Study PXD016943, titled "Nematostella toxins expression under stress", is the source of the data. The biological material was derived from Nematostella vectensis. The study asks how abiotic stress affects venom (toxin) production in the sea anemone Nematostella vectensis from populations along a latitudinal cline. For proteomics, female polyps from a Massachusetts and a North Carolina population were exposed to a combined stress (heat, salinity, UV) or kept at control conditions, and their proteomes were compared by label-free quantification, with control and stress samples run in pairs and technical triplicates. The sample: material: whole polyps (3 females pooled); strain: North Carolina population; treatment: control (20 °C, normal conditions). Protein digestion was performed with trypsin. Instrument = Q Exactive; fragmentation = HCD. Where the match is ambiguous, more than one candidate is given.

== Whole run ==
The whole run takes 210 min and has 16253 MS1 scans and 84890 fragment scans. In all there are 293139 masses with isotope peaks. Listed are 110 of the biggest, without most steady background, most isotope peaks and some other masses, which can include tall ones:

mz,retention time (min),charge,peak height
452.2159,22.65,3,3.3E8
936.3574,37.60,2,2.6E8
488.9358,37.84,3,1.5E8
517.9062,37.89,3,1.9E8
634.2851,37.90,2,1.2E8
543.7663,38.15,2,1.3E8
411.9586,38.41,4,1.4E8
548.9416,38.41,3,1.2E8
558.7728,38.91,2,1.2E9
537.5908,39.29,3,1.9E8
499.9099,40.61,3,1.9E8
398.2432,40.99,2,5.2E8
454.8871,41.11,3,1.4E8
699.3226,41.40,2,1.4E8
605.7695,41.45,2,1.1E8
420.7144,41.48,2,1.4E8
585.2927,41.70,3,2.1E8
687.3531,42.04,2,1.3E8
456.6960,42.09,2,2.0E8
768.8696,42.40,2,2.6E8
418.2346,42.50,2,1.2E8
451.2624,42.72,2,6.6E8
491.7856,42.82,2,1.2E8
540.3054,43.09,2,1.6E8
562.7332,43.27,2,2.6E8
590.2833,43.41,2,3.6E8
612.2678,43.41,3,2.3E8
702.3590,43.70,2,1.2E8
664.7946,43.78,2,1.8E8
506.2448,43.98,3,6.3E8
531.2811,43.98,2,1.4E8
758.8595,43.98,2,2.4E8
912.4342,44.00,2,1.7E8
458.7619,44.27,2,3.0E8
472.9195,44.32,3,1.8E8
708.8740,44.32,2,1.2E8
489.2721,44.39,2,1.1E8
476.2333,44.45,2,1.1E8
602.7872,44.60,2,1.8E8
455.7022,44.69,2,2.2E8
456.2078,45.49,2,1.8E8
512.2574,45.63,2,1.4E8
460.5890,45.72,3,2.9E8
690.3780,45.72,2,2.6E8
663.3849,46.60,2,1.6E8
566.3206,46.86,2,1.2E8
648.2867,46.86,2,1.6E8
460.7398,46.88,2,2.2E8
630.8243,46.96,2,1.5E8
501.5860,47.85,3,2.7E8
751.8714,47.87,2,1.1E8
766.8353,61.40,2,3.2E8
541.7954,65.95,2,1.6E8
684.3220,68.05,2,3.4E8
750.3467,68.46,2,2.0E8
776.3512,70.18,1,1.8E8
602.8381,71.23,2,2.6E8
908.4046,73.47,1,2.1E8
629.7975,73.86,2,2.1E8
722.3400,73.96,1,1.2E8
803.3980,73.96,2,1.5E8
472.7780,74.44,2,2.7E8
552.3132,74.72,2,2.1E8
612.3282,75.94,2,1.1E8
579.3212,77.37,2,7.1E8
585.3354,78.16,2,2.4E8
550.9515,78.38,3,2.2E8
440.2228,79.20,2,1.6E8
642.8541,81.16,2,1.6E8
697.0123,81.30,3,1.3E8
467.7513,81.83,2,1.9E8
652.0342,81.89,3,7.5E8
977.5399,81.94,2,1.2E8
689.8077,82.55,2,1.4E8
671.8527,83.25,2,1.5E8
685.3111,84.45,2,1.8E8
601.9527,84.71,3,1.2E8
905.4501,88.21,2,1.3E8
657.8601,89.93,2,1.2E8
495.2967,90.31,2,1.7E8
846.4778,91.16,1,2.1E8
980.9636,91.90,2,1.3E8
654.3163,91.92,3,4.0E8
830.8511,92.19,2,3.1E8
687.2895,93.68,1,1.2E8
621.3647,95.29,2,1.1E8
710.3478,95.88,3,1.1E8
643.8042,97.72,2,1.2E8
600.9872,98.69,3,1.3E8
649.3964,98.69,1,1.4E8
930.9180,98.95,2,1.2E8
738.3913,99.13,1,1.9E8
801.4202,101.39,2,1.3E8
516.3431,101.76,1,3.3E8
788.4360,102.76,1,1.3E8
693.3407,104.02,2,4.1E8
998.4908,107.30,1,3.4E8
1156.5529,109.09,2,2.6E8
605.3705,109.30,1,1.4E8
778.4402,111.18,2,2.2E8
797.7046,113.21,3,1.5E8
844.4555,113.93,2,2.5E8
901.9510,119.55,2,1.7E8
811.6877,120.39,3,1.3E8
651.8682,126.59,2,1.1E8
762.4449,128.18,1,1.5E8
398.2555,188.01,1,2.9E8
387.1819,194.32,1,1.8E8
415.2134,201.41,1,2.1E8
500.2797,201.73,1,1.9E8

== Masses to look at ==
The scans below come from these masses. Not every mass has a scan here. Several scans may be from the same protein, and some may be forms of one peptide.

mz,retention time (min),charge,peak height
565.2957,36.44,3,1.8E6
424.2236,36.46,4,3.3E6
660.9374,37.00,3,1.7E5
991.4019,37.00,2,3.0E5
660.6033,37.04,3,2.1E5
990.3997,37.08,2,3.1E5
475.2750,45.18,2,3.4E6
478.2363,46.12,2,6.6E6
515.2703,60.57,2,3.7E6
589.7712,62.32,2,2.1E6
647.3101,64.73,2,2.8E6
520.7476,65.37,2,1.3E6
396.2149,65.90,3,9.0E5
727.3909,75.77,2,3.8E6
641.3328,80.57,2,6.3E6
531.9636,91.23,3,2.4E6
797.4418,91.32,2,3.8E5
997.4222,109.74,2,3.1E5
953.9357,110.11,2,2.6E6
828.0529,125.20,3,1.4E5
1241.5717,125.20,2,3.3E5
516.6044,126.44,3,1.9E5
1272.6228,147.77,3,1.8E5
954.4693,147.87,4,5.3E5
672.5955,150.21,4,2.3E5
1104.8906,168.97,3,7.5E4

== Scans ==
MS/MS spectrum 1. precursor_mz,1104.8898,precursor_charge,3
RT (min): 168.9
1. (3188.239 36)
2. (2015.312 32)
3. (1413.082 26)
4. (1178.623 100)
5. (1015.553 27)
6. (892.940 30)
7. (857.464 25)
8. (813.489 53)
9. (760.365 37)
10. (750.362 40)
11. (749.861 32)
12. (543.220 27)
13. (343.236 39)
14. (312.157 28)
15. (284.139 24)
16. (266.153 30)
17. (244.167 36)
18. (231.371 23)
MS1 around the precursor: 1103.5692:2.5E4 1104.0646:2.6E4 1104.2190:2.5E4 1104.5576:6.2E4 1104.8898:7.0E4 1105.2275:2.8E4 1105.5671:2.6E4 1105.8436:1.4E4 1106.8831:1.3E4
Shortlist:
  DFPSVIGYELINEPWSGDIYSDPLLM(ox)VPK at M+2	possible
  DFPSVIGYELINEPWSGDIYSDP(ox)LLMVPK at M+2	unlikely
The site of the modification is ambiguous.
Annotated peaks (top candidate): y2 (244.17) | y3 (343.24) | internal PWSGD (543.22) | y7 (813.49) | y9 (1015.55) | y10 (1178.62)

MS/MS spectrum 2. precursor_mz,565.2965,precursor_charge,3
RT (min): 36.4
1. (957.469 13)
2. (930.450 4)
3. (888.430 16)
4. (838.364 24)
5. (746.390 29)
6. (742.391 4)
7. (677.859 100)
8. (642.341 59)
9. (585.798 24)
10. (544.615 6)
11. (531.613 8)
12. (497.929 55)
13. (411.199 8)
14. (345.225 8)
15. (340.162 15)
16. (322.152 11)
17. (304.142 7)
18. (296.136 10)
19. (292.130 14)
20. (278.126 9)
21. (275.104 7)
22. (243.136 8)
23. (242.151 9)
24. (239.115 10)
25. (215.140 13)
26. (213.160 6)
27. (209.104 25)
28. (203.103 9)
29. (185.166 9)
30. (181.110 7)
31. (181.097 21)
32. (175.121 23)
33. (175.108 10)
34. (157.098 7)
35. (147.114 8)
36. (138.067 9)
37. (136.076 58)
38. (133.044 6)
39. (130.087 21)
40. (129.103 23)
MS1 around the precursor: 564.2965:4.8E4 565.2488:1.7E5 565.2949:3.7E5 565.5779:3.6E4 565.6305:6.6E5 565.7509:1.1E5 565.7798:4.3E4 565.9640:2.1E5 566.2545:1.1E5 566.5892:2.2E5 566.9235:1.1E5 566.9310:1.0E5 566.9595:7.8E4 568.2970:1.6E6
Shortlist:
  TTHALGRPGEAEEVAR	probable
Annotated peaks: a2 (175.11) | y1 (175.12) | internal HA-CO (181.11) | b2 (203.10) | internal HA (209.10) | internal TH (239.12) | internal ALG (242.15) | b3-H2O (322.15) | b3 (340.16) | y3 (345.23) | b4 (411.20) | y14^3 (497.93) | y15^3 (531.61) | y11^2 (585.80) | y12^2 (642.34) | y13^2 (677.86) | y14^2 (746.39) | y9 (957.47)

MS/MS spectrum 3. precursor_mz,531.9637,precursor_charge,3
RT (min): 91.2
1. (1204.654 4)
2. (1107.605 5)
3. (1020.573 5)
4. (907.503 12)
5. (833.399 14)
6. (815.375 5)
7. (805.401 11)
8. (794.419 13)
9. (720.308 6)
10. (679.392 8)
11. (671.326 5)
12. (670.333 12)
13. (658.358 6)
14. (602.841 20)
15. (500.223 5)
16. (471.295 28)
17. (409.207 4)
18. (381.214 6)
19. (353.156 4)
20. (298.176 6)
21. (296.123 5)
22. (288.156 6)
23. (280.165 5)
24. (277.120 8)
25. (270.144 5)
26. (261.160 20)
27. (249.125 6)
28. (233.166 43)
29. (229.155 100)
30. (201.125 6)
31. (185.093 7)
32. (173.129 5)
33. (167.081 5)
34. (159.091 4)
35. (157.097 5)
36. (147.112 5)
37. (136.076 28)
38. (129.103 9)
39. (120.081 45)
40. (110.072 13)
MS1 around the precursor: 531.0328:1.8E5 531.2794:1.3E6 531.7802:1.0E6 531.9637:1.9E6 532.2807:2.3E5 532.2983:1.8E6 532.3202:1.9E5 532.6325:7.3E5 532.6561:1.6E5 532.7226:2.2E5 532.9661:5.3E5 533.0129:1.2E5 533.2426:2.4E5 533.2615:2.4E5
Shortlist:
  IFEPSLLDAHPNLK	confident
Annotated peaks: Imm-H (110.07) | Imm-F (120.08) | y1-H2O (129.10) | y1 (147.11) | internal PS-CO (157.10) | internal PS-H2O (167.08) | internal SL-CO (173.13) | internal PS (185.09) | internal SL (201.13) | a2 (233.17) | internal FE-CO (249.13) | b2 (261.16) | internal FE (277.12) | internal PSL-H2O (280.17) | internal PSL (298.18) | y4 (471.30) | y11^2 (602.84) | y12-H2O^2 (658.36) | y6 (679.39) | y7 (794.42) | y8 (907.50) | y9 (1020.57) | y10 (1107.61) | y11 (1204.65)

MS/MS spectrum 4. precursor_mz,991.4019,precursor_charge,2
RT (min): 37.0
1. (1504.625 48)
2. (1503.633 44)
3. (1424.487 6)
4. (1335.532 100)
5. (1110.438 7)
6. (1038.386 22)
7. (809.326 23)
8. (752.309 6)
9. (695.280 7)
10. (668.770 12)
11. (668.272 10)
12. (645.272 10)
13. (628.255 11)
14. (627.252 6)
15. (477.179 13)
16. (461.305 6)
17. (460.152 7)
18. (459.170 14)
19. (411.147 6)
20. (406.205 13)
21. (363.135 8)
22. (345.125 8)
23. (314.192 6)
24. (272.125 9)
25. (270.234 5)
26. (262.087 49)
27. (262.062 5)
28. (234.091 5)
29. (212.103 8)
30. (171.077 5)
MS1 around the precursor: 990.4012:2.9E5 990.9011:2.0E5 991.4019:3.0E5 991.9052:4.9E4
Shortlist:
  TC(cam)TNPAPEAGGDNC(cam)EGSSR at M+2	probable
Annotated peaks: internal NP (212.10) | a2 (234.09) | b2 (262.09) | b3-H2O (345.13) | b3 (363.14) | y4 (406.21) | b4-H2O (459.17) | b4-NH3 (460.15) | b4 (477.18) | b6-H2O (627.25) | b6-H2O isotope (628.26) | b6 (645.27) | y13^2 (668.27) | y13^2 isotope (668.77) | y6 (695.28) | y15^2 (752.31) | y7 (809.33) | y10 (1038.39) | y13 (1335.53) | y15 (1503.63) | y15 isotope (1504.63)

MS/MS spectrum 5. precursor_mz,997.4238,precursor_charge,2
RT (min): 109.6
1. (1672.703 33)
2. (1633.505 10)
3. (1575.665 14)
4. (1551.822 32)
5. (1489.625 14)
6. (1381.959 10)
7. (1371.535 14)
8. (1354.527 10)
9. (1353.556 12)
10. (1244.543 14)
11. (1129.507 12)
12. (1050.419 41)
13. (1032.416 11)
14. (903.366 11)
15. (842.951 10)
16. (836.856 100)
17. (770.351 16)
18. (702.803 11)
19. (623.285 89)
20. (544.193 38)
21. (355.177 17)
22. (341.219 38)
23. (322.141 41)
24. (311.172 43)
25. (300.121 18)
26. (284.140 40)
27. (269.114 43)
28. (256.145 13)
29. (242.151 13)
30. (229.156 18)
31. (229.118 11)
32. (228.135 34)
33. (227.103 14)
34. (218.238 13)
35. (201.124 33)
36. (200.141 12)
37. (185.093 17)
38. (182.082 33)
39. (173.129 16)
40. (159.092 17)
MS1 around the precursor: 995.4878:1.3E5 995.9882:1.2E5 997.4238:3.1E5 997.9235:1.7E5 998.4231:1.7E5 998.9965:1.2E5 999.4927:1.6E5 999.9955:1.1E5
Shortlist:
  TGYPSDEDC(cam)AKFPWASY	confident
Annotated peaks: Imm-W (159.09) | y1 (182.08) | internal PS (185.09) | internal AK (200.14) | internal PW-CO (256.15) | y2 (269.11) | internal PW (284.14) | internal PSD (300.12) | b3 (322.14) | internal PWA (355.18) | internal PSDED (544.19) | y5 (623.29) | y6 (770.35) | y14^2 (836.86) | y9 (1129.51) | y10 (1244.54) | b12-H2O (1353.56) | b12-NH3 (1354.53) | y13 (1575.67) | y14 (1672.70)

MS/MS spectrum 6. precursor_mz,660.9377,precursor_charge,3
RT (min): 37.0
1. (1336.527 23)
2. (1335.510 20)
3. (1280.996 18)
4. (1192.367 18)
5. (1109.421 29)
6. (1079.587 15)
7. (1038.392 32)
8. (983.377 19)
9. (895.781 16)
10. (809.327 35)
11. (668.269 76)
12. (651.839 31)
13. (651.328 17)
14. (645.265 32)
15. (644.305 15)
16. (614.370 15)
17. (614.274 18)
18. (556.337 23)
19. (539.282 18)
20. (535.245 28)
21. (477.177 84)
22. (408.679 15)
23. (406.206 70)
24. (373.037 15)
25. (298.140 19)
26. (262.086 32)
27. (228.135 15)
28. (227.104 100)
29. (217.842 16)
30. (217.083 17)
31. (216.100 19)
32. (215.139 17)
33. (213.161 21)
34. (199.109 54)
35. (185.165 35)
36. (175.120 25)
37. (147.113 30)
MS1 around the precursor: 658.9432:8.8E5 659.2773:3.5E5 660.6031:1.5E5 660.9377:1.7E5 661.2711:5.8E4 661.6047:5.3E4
Shortlist:
  TC(cam)TNPAPEAGGDNC(cam)EGSSR at M+1	confident
Annotated peaks: y1 (175.12) | internal PE-CO (199.11) | internal TN (216.10) | internal PE (227.10) | b2 (262.09) | internal APE (298.14) | y4 (406.21) | b4 (477.18) | y5 (535.25) | b6 (645.27) | y13^2 (668.27) | y7 (809.33) | y10 (1038.39) | y11 (1109.42) | y13 (1335.51)

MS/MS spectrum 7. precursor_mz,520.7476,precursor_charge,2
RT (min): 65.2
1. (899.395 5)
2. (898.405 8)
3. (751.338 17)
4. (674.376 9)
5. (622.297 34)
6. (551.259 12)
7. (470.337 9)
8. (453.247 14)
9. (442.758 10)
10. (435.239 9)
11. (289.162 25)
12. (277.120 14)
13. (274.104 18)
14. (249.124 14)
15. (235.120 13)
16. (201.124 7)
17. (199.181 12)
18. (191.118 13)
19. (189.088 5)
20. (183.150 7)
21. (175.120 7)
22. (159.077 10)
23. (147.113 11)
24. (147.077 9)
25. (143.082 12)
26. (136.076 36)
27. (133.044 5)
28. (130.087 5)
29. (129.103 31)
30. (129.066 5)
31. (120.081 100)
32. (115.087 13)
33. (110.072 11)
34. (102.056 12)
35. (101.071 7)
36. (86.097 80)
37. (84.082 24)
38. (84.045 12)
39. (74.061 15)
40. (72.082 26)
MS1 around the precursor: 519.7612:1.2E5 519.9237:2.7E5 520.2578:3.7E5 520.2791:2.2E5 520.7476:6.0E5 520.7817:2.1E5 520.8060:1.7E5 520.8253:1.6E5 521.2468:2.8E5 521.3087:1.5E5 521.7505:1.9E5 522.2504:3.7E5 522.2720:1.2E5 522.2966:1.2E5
Shortlist:
  AAFEAFDNR	confident
Annotated peaks: Imm-E-H2O (84.05) | Imm-E (102.06) | a2 (115.09) | Imm-F (120.08) | b2 (143.08) | y1 (175.12) | y2 (289.16) | y4 (551.26) | y5 (622.30) | y6 (751.34) | y7 (898.41)

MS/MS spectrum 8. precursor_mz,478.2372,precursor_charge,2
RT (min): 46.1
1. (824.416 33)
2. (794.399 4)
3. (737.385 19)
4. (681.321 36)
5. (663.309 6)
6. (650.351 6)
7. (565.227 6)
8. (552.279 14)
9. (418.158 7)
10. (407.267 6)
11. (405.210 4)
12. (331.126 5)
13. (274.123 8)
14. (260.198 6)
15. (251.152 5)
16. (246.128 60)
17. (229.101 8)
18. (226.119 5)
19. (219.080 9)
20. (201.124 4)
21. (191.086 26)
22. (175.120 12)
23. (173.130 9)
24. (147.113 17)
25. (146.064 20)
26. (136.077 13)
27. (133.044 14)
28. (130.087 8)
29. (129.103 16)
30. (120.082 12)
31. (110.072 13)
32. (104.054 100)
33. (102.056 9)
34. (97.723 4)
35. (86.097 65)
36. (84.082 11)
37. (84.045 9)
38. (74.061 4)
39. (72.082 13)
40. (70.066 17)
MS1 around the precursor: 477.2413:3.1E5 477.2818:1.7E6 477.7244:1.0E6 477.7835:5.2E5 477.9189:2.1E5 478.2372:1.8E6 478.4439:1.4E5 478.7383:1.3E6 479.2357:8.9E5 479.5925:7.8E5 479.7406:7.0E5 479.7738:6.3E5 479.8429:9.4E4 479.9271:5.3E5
Shortlist:
  MSSNEFIK	confident
Annotated peaks: Imm-E-H2O (84.05) | Imm-K-NH3 (84.08) | Imm-L/I (86.10) | Imm-E (102.06) | Imm-M (104.05) | Imm-F (120.08) | y1-H2O (129.10) | y1-NH3 (130.09) | y1 (147.11) | a2 (191.09) | b2 (219.08) | y2 (260.20) | internal SNE (331.13) | y3 (407.27) | internal SSNE (418.16) | y5 (650.35) | y6 (737.39) | y7 (824.42)

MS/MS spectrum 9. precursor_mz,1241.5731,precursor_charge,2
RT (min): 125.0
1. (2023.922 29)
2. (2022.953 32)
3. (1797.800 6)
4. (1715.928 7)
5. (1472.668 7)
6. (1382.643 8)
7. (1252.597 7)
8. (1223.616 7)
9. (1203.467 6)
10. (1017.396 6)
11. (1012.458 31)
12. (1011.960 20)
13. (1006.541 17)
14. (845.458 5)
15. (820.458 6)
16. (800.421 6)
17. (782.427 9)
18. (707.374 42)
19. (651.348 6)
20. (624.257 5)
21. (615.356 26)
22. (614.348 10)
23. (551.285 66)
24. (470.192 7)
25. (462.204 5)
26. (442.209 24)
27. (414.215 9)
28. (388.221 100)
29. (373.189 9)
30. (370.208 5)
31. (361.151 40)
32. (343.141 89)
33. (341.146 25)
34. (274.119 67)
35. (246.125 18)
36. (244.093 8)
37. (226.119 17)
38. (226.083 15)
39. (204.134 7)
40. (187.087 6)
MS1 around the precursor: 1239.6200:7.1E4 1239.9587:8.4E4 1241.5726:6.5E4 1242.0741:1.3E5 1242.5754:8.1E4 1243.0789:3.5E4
Shortlist:
  SWSVPQDEATEMDWIGVYPSGK	confident
Annotated peaks: y2 (204.13) | internal PQ (226.12) | internal QD (244.09) | a2 (246.13) | b2 (274.12) | internal PQD (341.15) | b3-H2O (343.14) | b3 (361.15) | y4-H2O (370.21) | internal WSV (373.19) | y4 (388.22) | b4-H2O (442.21) | internal PQDE (470.19) | y5 (551.29) | y7 (707.37) | y8 (820.46) | y9 (1006.54) | y18^2 (1011.96) | y18^2 isotope (1012.46) | y11 (1252.60) | y16 (1797.80)

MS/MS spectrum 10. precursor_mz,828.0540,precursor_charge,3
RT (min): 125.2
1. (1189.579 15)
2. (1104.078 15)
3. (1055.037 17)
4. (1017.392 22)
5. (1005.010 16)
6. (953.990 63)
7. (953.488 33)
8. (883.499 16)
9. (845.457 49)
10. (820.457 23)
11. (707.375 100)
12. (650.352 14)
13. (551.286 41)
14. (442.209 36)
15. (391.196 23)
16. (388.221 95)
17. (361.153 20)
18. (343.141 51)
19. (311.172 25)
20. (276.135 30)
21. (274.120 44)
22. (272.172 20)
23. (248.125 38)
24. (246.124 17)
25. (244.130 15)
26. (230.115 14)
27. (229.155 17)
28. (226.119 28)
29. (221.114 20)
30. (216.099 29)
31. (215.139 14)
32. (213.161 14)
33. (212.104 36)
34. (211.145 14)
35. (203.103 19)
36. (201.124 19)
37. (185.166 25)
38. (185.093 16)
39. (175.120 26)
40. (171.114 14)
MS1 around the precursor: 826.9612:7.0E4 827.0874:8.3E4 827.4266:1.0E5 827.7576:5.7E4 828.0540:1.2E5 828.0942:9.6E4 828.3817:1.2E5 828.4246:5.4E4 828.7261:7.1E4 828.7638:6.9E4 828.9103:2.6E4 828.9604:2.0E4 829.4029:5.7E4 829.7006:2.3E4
Same neutral mass as scan 9, at another charge and at about the same time. Shared peaks include that scan's b2, b3, y4, y5, y7 and y8.
Shortlist:
  SWSVPQDEATEMDWIGVYPSGK	probable
Annotated peaks: a2 (246.12) | b2 (274.12) | b3-H2O (343.14) | b3 (361.15) | y4 (388.22) | b4-H2O (442.21) | y5 (551.29) | y6 (650.35) | y7 (707.38) | y8 (820.46)

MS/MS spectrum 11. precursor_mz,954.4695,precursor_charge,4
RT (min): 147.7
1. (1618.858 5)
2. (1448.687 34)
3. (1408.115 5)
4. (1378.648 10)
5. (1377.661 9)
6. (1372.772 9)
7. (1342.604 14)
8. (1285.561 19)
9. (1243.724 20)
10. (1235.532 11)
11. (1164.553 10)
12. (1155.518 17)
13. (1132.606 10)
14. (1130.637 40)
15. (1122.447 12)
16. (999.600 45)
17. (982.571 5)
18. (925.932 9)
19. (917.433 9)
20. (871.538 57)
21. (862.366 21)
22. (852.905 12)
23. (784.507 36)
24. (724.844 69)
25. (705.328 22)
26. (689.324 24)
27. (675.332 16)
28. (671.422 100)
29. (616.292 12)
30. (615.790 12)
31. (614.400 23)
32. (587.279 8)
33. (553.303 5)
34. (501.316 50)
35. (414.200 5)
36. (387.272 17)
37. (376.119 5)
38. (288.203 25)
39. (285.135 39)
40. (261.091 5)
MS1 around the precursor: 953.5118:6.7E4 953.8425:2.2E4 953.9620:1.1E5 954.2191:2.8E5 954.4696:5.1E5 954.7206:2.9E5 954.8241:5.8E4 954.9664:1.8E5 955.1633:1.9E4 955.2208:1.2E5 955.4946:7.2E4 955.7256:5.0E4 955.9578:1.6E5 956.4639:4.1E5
Shortlist:
  HFPWHPELEGFAPGTFSEQDMELMQSLGLNVLR at M+2	confident
Annotated peaks: internal ME (261.09) | b2 (285.14) | y2 (288.20) | internal DME (376.12) | y3 (387.27) | y4 (501.32) | b9^2 (587.28) | y5 (614.40) | b10^2 (615.79) | b10^2 isotope (616.29) | y6 (671.42) | b11^2 (689.32) | b5 (705.33) | b12^2 (724.84) | y7 (784.51) | y8 (871.54) | b16^2 (925.93) | y9-NH3 (982.57) | y9 (999.60) | y10 (1130.64) | b20^2 (1155.52) | y11 (1243.72) | b22^2 (1285.56) | y12 (1372.77) | b12 (1448.69)

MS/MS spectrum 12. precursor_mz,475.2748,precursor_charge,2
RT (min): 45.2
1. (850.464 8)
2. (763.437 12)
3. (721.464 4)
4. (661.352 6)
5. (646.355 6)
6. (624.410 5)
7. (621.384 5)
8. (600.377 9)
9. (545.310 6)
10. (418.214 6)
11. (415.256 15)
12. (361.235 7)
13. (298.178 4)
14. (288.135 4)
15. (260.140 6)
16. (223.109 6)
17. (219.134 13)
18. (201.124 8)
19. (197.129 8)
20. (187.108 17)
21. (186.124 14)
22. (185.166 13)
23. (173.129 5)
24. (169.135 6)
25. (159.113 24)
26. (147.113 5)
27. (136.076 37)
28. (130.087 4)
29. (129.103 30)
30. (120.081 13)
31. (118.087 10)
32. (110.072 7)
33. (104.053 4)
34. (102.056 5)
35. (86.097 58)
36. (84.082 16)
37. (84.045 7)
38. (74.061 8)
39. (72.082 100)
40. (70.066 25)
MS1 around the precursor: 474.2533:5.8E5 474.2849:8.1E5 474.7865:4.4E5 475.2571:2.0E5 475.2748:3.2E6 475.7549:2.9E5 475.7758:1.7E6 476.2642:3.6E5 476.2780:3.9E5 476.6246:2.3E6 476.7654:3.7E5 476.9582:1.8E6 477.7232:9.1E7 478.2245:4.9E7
Shortlist:
  VSYGKPVTV	confident
Annotated peaks: Imm-P (70.07) | Imm-V (72.08) | Imm-T (74.06) | Imm-K-NH3 (84.08) | y1 (118.09) | Imm-Y (136.08) | a2 (159.11) | internal PV-CO (169.14) | internal GK (186.12) | b2 (187.11) | internal PV (197.13) | y2-H2O (201.12) | y2 (219.13) | internal PVT (298.18) | y4 (415.26) | y6 (600.38) | y7 (763.44) | y8 (850.46)

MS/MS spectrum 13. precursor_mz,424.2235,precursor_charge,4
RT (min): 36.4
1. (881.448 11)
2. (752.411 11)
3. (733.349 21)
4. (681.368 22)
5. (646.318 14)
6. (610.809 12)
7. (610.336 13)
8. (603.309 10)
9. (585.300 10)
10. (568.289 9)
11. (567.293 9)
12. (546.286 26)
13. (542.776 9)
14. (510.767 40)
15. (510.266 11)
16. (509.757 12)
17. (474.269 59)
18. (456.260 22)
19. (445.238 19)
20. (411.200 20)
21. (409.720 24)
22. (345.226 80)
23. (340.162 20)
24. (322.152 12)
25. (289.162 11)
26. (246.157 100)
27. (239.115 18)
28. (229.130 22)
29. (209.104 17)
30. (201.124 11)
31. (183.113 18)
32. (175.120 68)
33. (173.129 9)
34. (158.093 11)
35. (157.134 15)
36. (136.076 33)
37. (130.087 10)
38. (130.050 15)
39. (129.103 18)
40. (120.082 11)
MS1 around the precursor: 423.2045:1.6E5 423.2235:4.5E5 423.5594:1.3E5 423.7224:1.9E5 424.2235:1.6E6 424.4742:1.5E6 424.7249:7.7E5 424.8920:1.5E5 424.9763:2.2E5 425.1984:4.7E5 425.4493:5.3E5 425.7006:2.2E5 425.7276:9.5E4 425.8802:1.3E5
Same neutral mass as scan 2, in a different charge state and at about the same time. The peaks in common include scan 2's b3, b4, y1 and y3.
Shortlist:
  TTHALGRPGEAEEVAR	confident
Annotated peaks: y1-NH3 (158.09) | y1 (175.12) | internal HA (209.10) | y2-NH3 (229.13) | internal TH (239.12) | y2 (246.16) | b3-H2O (322.15) | b3 (340.16) | y3 (345.23) | b4 (411.20) | y4-H2O (456.26) | y4 (474.27) | b10^2 (510.77) | b11^2 (546.29) | y5-H2O (585.30) | y5 (603.31) | b12^2 (610.81)

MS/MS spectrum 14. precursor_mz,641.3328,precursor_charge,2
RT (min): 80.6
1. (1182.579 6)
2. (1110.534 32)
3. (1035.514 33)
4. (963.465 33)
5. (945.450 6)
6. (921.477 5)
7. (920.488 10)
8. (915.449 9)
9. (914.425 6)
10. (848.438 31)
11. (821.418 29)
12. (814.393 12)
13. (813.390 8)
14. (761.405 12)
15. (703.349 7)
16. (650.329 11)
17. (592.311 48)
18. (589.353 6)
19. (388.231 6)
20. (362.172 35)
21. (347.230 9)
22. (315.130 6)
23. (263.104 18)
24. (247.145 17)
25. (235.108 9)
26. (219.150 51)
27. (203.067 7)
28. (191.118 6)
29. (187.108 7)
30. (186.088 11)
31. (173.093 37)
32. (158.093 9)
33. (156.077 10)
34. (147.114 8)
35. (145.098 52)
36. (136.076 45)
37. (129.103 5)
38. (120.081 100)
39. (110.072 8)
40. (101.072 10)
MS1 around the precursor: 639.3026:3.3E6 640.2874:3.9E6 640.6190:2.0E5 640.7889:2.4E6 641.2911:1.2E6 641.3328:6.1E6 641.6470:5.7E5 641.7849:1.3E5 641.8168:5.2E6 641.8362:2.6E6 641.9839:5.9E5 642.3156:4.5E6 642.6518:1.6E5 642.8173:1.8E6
Shortlist:
  VFDVTQPNSFK	confident
Annotated peaks: Imm-Q (101.07) | Imm-F (120.08) | y1-H2O (129.10) | y1 (147.11) | a2 (219.15) | internal SF (235.11) | b2 (247.15) | internal FD (263.10) | b3 (362.17) | y5 (592.31) | y6-NH3 (703.35) | y7 (821.42) | y8 (920.49) | y9 (1035.51) | y10 (1182.58)

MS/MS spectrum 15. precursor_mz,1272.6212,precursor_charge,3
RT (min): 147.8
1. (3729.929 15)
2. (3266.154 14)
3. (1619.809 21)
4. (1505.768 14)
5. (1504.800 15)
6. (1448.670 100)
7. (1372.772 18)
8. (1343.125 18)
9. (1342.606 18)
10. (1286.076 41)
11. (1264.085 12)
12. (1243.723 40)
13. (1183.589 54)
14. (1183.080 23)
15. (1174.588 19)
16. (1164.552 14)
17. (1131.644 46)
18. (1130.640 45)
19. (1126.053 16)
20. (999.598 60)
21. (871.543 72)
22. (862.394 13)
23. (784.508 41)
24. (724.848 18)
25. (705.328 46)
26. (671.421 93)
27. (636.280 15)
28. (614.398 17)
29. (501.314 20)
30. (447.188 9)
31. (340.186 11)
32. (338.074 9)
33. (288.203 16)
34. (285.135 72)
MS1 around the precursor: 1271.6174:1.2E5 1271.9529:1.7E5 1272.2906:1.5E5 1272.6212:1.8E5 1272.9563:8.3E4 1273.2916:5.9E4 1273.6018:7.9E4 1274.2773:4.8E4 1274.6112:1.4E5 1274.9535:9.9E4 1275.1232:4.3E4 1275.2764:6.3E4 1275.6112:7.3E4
Shortlist:
  HFPWHPELEGFAPGTFSEQDMELMQSLGLNVLR at M+3	possible
  HFPWHPELEGFAPGTFSEQ(deam)DMELMQSLGLNVLR at M+2	unlikely
Either deamidation, or the instrument picked a heavier isotope.
Annotated peaks (top candidate): b2 (285.14) | y2 (288.20) | internal PEL (340.19) | y4 (501.31) | y5 (614.40) | y6 (671.42) | b5 (705.33) | b12^2 (724.85) | y7 (784.51) | y8 (871.54) | y9 (999.60) | y20-NH3^2 (1126.05) | y10 (1130.64) | y10 isotope (1131.64) | y21-NH3^2 (1174.59) | y21^2 (1183.08) | y21^2 isotope (1183.59) | y11 (1243.72) | y12 (1372.77) | b12 (1448.67)

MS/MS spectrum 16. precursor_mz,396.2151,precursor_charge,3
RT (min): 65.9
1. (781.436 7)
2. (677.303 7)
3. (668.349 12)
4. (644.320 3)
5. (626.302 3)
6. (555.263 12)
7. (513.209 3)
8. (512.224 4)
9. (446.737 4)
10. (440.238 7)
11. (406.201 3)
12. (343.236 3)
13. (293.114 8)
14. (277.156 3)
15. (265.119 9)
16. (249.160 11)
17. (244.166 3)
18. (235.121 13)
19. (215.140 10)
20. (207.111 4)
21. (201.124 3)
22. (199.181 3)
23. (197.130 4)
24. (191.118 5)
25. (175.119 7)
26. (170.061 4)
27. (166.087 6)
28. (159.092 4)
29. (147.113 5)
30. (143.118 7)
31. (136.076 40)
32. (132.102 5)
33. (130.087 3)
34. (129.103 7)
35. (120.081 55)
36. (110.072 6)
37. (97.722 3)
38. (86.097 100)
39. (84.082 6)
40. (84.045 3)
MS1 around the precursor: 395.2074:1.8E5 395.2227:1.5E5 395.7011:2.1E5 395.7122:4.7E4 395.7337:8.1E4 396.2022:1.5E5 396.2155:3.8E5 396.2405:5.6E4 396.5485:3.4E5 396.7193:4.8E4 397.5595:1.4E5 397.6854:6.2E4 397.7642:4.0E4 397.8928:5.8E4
Shortlist:
  LYELLDQHR	confident
Annotated peaks: Imm-E-H2O (84.05) | Imm-L/I (86.10) | Imm-H (110.07) | Imm-Y (136.08) | y1 (175.12) | a2 (249.16) | internal YE-CO (265.12) | b2 (277.16) | internal YE (293.11) | b3 (406.20) | y3 (440.24) | y7-H2O^2 (446.74) | y4 (555.26) | y5 (668.35) | y6 (781.44)

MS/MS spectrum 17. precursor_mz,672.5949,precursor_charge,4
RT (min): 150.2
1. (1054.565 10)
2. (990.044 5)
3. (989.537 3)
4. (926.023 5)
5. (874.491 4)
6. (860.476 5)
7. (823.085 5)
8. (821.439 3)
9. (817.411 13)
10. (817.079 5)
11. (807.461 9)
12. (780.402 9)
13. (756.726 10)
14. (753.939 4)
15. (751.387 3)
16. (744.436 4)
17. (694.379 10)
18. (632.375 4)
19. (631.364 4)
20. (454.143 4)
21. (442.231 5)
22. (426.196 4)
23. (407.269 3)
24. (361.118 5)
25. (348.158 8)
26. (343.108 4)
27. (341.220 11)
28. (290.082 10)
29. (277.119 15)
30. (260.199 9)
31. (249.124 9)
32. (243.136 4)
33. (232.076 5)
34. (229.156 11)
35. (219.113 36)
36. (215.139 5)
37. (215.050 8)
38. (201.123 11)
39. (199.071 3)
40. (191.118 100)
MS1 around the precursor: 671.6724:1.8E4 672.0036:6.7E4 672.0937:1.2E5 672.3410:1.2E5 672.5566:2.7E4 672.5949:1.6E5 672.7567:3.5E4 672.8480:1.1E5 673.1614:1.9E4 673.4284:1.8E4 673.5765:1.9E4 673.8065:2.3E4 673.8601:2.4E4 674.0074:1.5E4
Shortlist:
  AFEAC(cam)EETEIAKELEKLATDFIK at M+2	probable
Annotated peaks: a2 (191.12) | internal EI-CO (215.14) | b2 (219.11) | internal AC(cam) (232.08) | internal EI (243.14) | internal FE-CO (249.12) | y2 (260.20) | internal FE (277.12) | internal C(cam)E (290.08) | internal EAC(cam)-H2O (343.11) | b3 (348.16) | internal EAC(cam) (361.12) | y3 (407.27) | y6 (694.38) | y13-H2O^2 (744.44) | y7 (807.46) | y21^3 (823.09) | y15^2 (874.49) | y17^2 (989.54) | y17^2 isotope (990.04)

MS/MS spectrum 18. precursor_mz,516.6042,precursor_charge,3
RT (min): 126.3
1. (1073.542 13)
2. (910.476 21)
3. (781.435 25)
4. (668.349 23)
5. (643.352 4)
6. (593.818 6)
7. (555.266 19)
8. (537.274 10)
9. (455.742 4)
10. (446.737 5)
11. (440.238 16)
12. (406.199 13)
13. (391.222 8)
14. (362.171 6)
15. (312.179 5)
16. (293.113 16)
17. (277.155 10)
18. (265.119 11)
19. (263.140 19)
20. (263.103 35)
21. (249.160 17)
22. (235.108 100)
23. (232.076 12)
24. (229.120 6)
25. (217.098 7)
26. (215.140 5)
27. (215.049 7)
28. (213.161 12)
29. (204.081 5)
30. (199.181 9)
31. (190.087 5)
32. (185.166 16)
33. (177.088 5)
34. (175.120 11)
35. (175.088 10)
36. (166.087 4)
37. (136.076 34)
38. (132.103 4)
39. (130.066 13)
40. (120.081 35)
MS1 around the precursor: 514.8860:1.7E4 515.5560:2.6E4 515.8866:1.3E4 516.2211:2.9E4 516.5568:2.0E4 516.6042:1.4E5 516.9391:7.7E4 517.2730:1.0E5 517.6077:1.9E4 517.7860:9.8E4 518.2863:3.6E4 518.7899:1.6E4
Against scan 16, this peptide measures about 361.17 Da heavier. Recurring here: scan 16's y1, y3, y4, y5 and y6.
Shortlist:
  DFVLYELLDQHR	confident
Annotated peaks: Imm-F (120.08) | Imm-Y (136.08) | y1 (175.12) | internal VL-CO (185.17) | internal VL (213.16) | internal LD (229.12) | a2 (235.11) | internal LY-CO (249.16) | b2 (263.10) | internal YE-CO (265.12) | internal LY (277.16) | internal YE (293.11) | y2 (312.18) | b3 (362.17) | y6^2 (391.22) | internal LYE (406.20) | y3 (440.24) | y7-H2O^2 (446.74) | y7^2 (455.74) | y8^2 (537.27) | y4 (555.27) | y9^2 (593.82) | y10^2 (643.35) | y5 (668.35) | y6 (781.44) | y7 (910.48) | y8 (1073.54)

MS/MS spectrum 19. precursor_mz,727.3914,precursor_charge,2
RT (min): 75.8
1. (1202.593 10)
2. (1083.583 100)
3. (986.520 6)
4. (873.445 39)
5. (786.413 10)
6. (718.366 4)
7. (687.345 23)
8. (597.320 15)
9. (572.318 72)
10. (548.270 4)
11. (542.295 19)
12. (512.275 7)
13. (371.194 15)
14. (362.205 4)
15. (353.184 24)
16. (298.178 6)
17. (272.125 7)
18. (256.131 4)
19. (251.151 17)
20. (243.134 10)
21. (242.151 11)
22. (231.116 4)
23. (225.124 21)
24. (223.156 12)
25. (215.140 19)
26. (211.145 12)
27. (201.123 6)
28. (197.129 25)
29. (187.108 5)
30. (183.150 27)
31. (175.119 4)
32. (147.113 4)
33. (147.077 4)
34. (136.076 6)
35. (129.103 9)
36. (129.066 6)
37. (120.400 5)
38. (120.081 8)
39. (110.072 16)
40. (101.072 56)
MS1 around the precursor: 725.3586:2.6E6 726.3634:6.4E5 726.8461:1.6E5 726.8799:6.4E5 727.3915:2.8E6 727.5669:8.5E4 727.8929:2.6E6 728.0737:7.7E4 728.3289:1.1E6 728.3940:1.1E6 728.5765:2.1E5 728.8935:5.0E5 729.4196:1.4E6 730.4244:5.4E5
Shortlist:
  ELQPISVDPATQR	confident
Annotated peaks: Imm-Q (101.07) | y1 (175.12) | internal PI-CO (183.15) | internal SV (187.11) | internal IS (201.12) | internal PI (211.15) | a2 (215.14) | b2-H2O (225.12) | internal LQ (242.15) | b2 (243.13) | internal PIS (298.18) | b3-H2O (353.18) | b3 (371.19) | internal PISVD (512.28) | y10^2 (542.30) | y5 (572.32) | y11-H2O^2 (597.32) | y6 (687.35) | y7 (786.41) | y8 (873.45) | y10 (1083.58)

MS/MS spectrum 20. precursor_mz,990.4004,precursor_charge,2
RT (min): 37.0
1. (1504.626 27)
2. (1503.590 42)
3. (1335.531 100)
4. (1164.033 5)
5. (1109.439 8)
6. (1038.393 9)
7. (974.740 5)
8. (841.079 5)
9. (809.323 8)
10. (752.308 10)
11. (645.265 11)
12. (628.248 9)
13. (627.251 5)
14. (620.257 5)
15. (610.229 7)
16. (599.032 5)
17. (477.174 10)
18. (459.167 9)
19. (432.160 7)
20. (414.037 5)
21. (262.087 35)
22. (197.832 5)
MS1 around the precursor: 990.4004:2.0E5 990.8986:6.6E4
Shortlist:
  TC(cam)TNPAPEAGGDNC(cam)EGSSR	probable
Annotated peaks: b2 (262.09) | b4-H2O (459.17) | b4 (477.17) | b6-H2O (627.25) | b6-NH3 (628.25) | b6 (645.27) | y15^2 (752.31) | y7 (809.32) | y10 (1038.39) | y11 (1109.44) | y13 (1335.53) | y15 (1503.59)

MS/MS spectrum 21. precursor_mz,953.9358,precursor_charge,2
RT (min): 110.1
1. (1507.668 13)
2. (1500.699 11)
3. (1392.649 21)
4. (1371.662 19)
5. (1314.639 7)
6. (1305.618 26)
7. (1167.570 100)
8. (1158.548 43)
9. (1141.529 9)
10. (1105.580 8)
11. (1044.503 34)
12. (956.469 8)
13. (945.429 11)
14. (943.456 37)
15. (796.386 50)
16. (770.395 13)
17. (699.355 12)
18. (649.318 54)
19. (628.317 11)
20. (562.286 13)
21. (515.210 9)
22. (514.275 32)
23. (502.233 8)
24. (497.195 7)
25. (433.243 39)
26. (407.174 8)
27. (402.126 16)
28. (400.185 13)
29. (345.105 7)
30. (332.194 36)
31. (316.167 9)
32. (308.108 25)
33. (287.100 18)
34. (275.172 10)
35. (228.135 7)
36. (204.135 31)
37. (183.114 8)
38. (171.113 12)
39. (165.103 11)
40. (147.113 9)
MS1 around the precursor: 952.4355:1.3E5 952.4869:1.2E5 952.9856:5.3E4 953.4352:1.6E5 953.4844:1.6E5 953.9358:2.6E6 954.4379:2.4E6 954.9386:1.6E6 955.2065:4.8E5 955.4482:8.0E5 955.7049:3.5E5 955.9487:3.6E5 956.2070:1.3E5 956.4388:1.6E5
Shortlist:
  FC(cam)VEGFPNWAANPGNAR	probable
Annotated peaks: b2 (308.11) | b3 (407.17) | y5 (514.28) | y6 (628.32) | y7 (699.36) | y8 (770.40) | precursor-NH3^2 (945.43) | y9 (956.47) | y11 (1167.57) | y12 (1314.64) | y13 (1371.66) | y14 (1500.70)

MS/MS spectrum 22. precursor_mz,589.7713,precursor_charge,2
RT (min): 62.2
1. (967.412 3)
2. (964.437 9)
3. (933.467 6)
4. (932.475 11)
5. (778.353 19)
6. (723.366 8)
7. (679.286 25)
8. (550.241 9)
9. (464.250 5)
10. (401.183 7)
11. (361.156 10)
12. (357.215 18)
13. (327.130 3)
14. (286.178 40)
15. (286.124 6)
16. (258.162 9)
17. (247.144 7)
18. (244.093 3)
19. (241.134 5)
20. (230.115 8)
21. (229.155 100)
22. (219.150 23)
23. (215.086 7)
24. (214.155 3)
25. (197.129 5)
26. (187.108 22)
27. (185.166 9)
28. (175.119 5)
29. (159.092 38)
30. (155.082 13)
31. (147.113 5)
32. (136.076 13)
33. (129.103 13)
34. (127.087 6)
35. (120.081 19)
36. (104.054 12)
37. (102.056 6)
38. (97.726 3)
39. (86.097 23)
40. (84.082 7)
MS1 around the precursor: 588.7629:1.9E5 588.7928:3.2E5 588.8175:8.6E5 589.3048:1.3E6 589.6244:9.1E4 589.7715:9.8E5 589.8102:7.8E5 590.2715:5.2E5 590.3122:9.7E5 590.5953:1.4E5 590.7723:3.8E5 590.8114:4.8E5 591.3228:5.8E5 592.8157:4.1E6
Shortlist:
  DVWVENTC(cam)R	confident
Annotated peaks: Imm-E (102.06) | Imm-W (159.09) | y1 (175.12) | a2 (187.11) | b3 (401.18) | y4 (550.24) | y5 (679.29) | y6 (778.35) | y7 (964.44)

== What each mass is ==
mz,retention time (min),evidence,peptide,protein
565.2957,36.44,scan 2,TTHALGRPGEAEEVAR,Ketoreductase domain-containing protein (A7RWS5)
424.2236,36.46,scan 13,TTHALGRPGEAEEVAR,Ketoreductase domain-containing protein (A7RWS5)
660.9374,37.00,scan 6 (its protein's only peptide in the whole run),TC(cam)TNPAPEAGGDNC(cam)EGSSR at M+1,Peptidase M12B domain-containing protein (A7SM43) (rests on one peptide)
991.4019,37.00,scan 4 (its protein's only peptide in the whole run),TC(cam)TNPAPEAGGDNC(cam)EGSSR at M+2,Peptidase M12B domain-containing protein (A7SM43) (rests on one peptide)
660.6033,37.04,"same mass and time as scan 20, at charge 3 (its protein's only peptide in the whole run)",TC(cam)TNPAPEAGGDNC(cam)EGSSR,Peptidase M12B domain-containing protein (A7SM43) (rests on one peptide)
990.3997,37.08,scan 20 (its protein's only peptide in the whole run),TC(cam)TNPAPEAGGDNC(cam)EGSSR,Peptidase M12B domain-containing protein (A7SM43) (rests on one peptide)
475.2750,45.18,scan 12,VSYGKPVTV,PLL-like beta propeller domain-containing protein (A7SIL6)
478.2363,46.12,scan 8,MSSNEFIK,glutathione transferase (A7S183)
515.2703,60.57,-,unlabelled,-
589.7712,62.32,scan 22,DVWVENTC(cam)R,Endoglycoceramidase (A7RV54)
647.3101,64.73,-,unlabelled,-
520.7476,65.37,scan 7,AAFEAFDNR,PLL-like beta propeller domain-containing protein (A7SIL6)
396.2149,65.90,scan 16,LYELLDQHR,glutathione transferase (A7S183)
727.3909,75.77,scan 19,ELQPISVDPATQR,Endoglycoceramidase (A7RV54)
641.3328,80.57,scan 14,VFDVTQPNSFK,Rab7 (A7RT62)
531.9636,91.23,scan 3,IFEPSLLDAHPNLK,glutathione transferase (A7S183)
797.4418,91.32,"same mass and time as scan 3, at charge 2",IFEPSLLDAHPNLK,glutathione transferase (A7S183)
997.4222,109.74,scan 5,TGYPSDEDC(cam)AKFPWASY,Endoglycoceramidase (A7RV54)
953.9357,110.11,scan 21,FC(cam)VEGFPNWAANPGNAR,Endoglycoceramidase (A7RV54)
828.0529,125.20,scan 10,SWSVPQDEATEMDWIGVYPSGK,PLL-like beta propeller domain-containing protein (A7SIL6)
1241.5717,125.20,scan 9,SWSVPQDEATEMDWIGVYPSGK,PLL-like beta propeller domain-containing protein (A7SIL6)
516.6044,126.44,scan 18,DFVLYELLDQHR,glutathione transferase (A7S183)
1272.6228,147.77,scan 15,HFPWHPELEGFAPGTFSEQDMELMQSLGLNVLR at M+3 (uncertain),Endoglycoceramidase (A7RV54)
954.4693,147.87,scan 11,HFPWHPELEGFAPGTFSEQDMELMQSLGLNVLR at M+2,Endoglycoceramidase (A7RV54)
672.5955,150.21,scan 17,AFEAC(cam)EETEIAKELEKLATDFIK at M+2,PLL-like beta propeller domain-containing protein (A7SIL6)
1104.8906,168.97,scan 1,DFPSVIGYELINEPWSGDIYSDPLLM(ox)VPK at M+2 (uncertain),"Endoglycoceramidase (A7RV54), if the peptide is right"

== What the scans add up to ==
- Scans 3, 8, 16 and 18: 4 peptides of glutathione transferase (NEMVEDRAFT_v1g184426, A7S183). These scans cover residues 156-181 and 197-204 of its 215 residues.
- Scans 5, 11, 15, 19, 21 and 22: 5 peptides of Endoglycoceramidase (NEMVEDRAFT_v1g202599, A7RV54). These scans cover residues 23-35, 55-87, 137-153, 169-185 and 398-406 of its 498 residues. Scan 1 may belong here too.
- Scans 7, 9, 10, 12 and 17: 4 peptides of PLL-like beta propeller domain-containing protein (NEMVEDRAFT_v1g119730, A7SIL6). These scans cover residues 152-182, 283-291 and 310-332 of its 396 residues.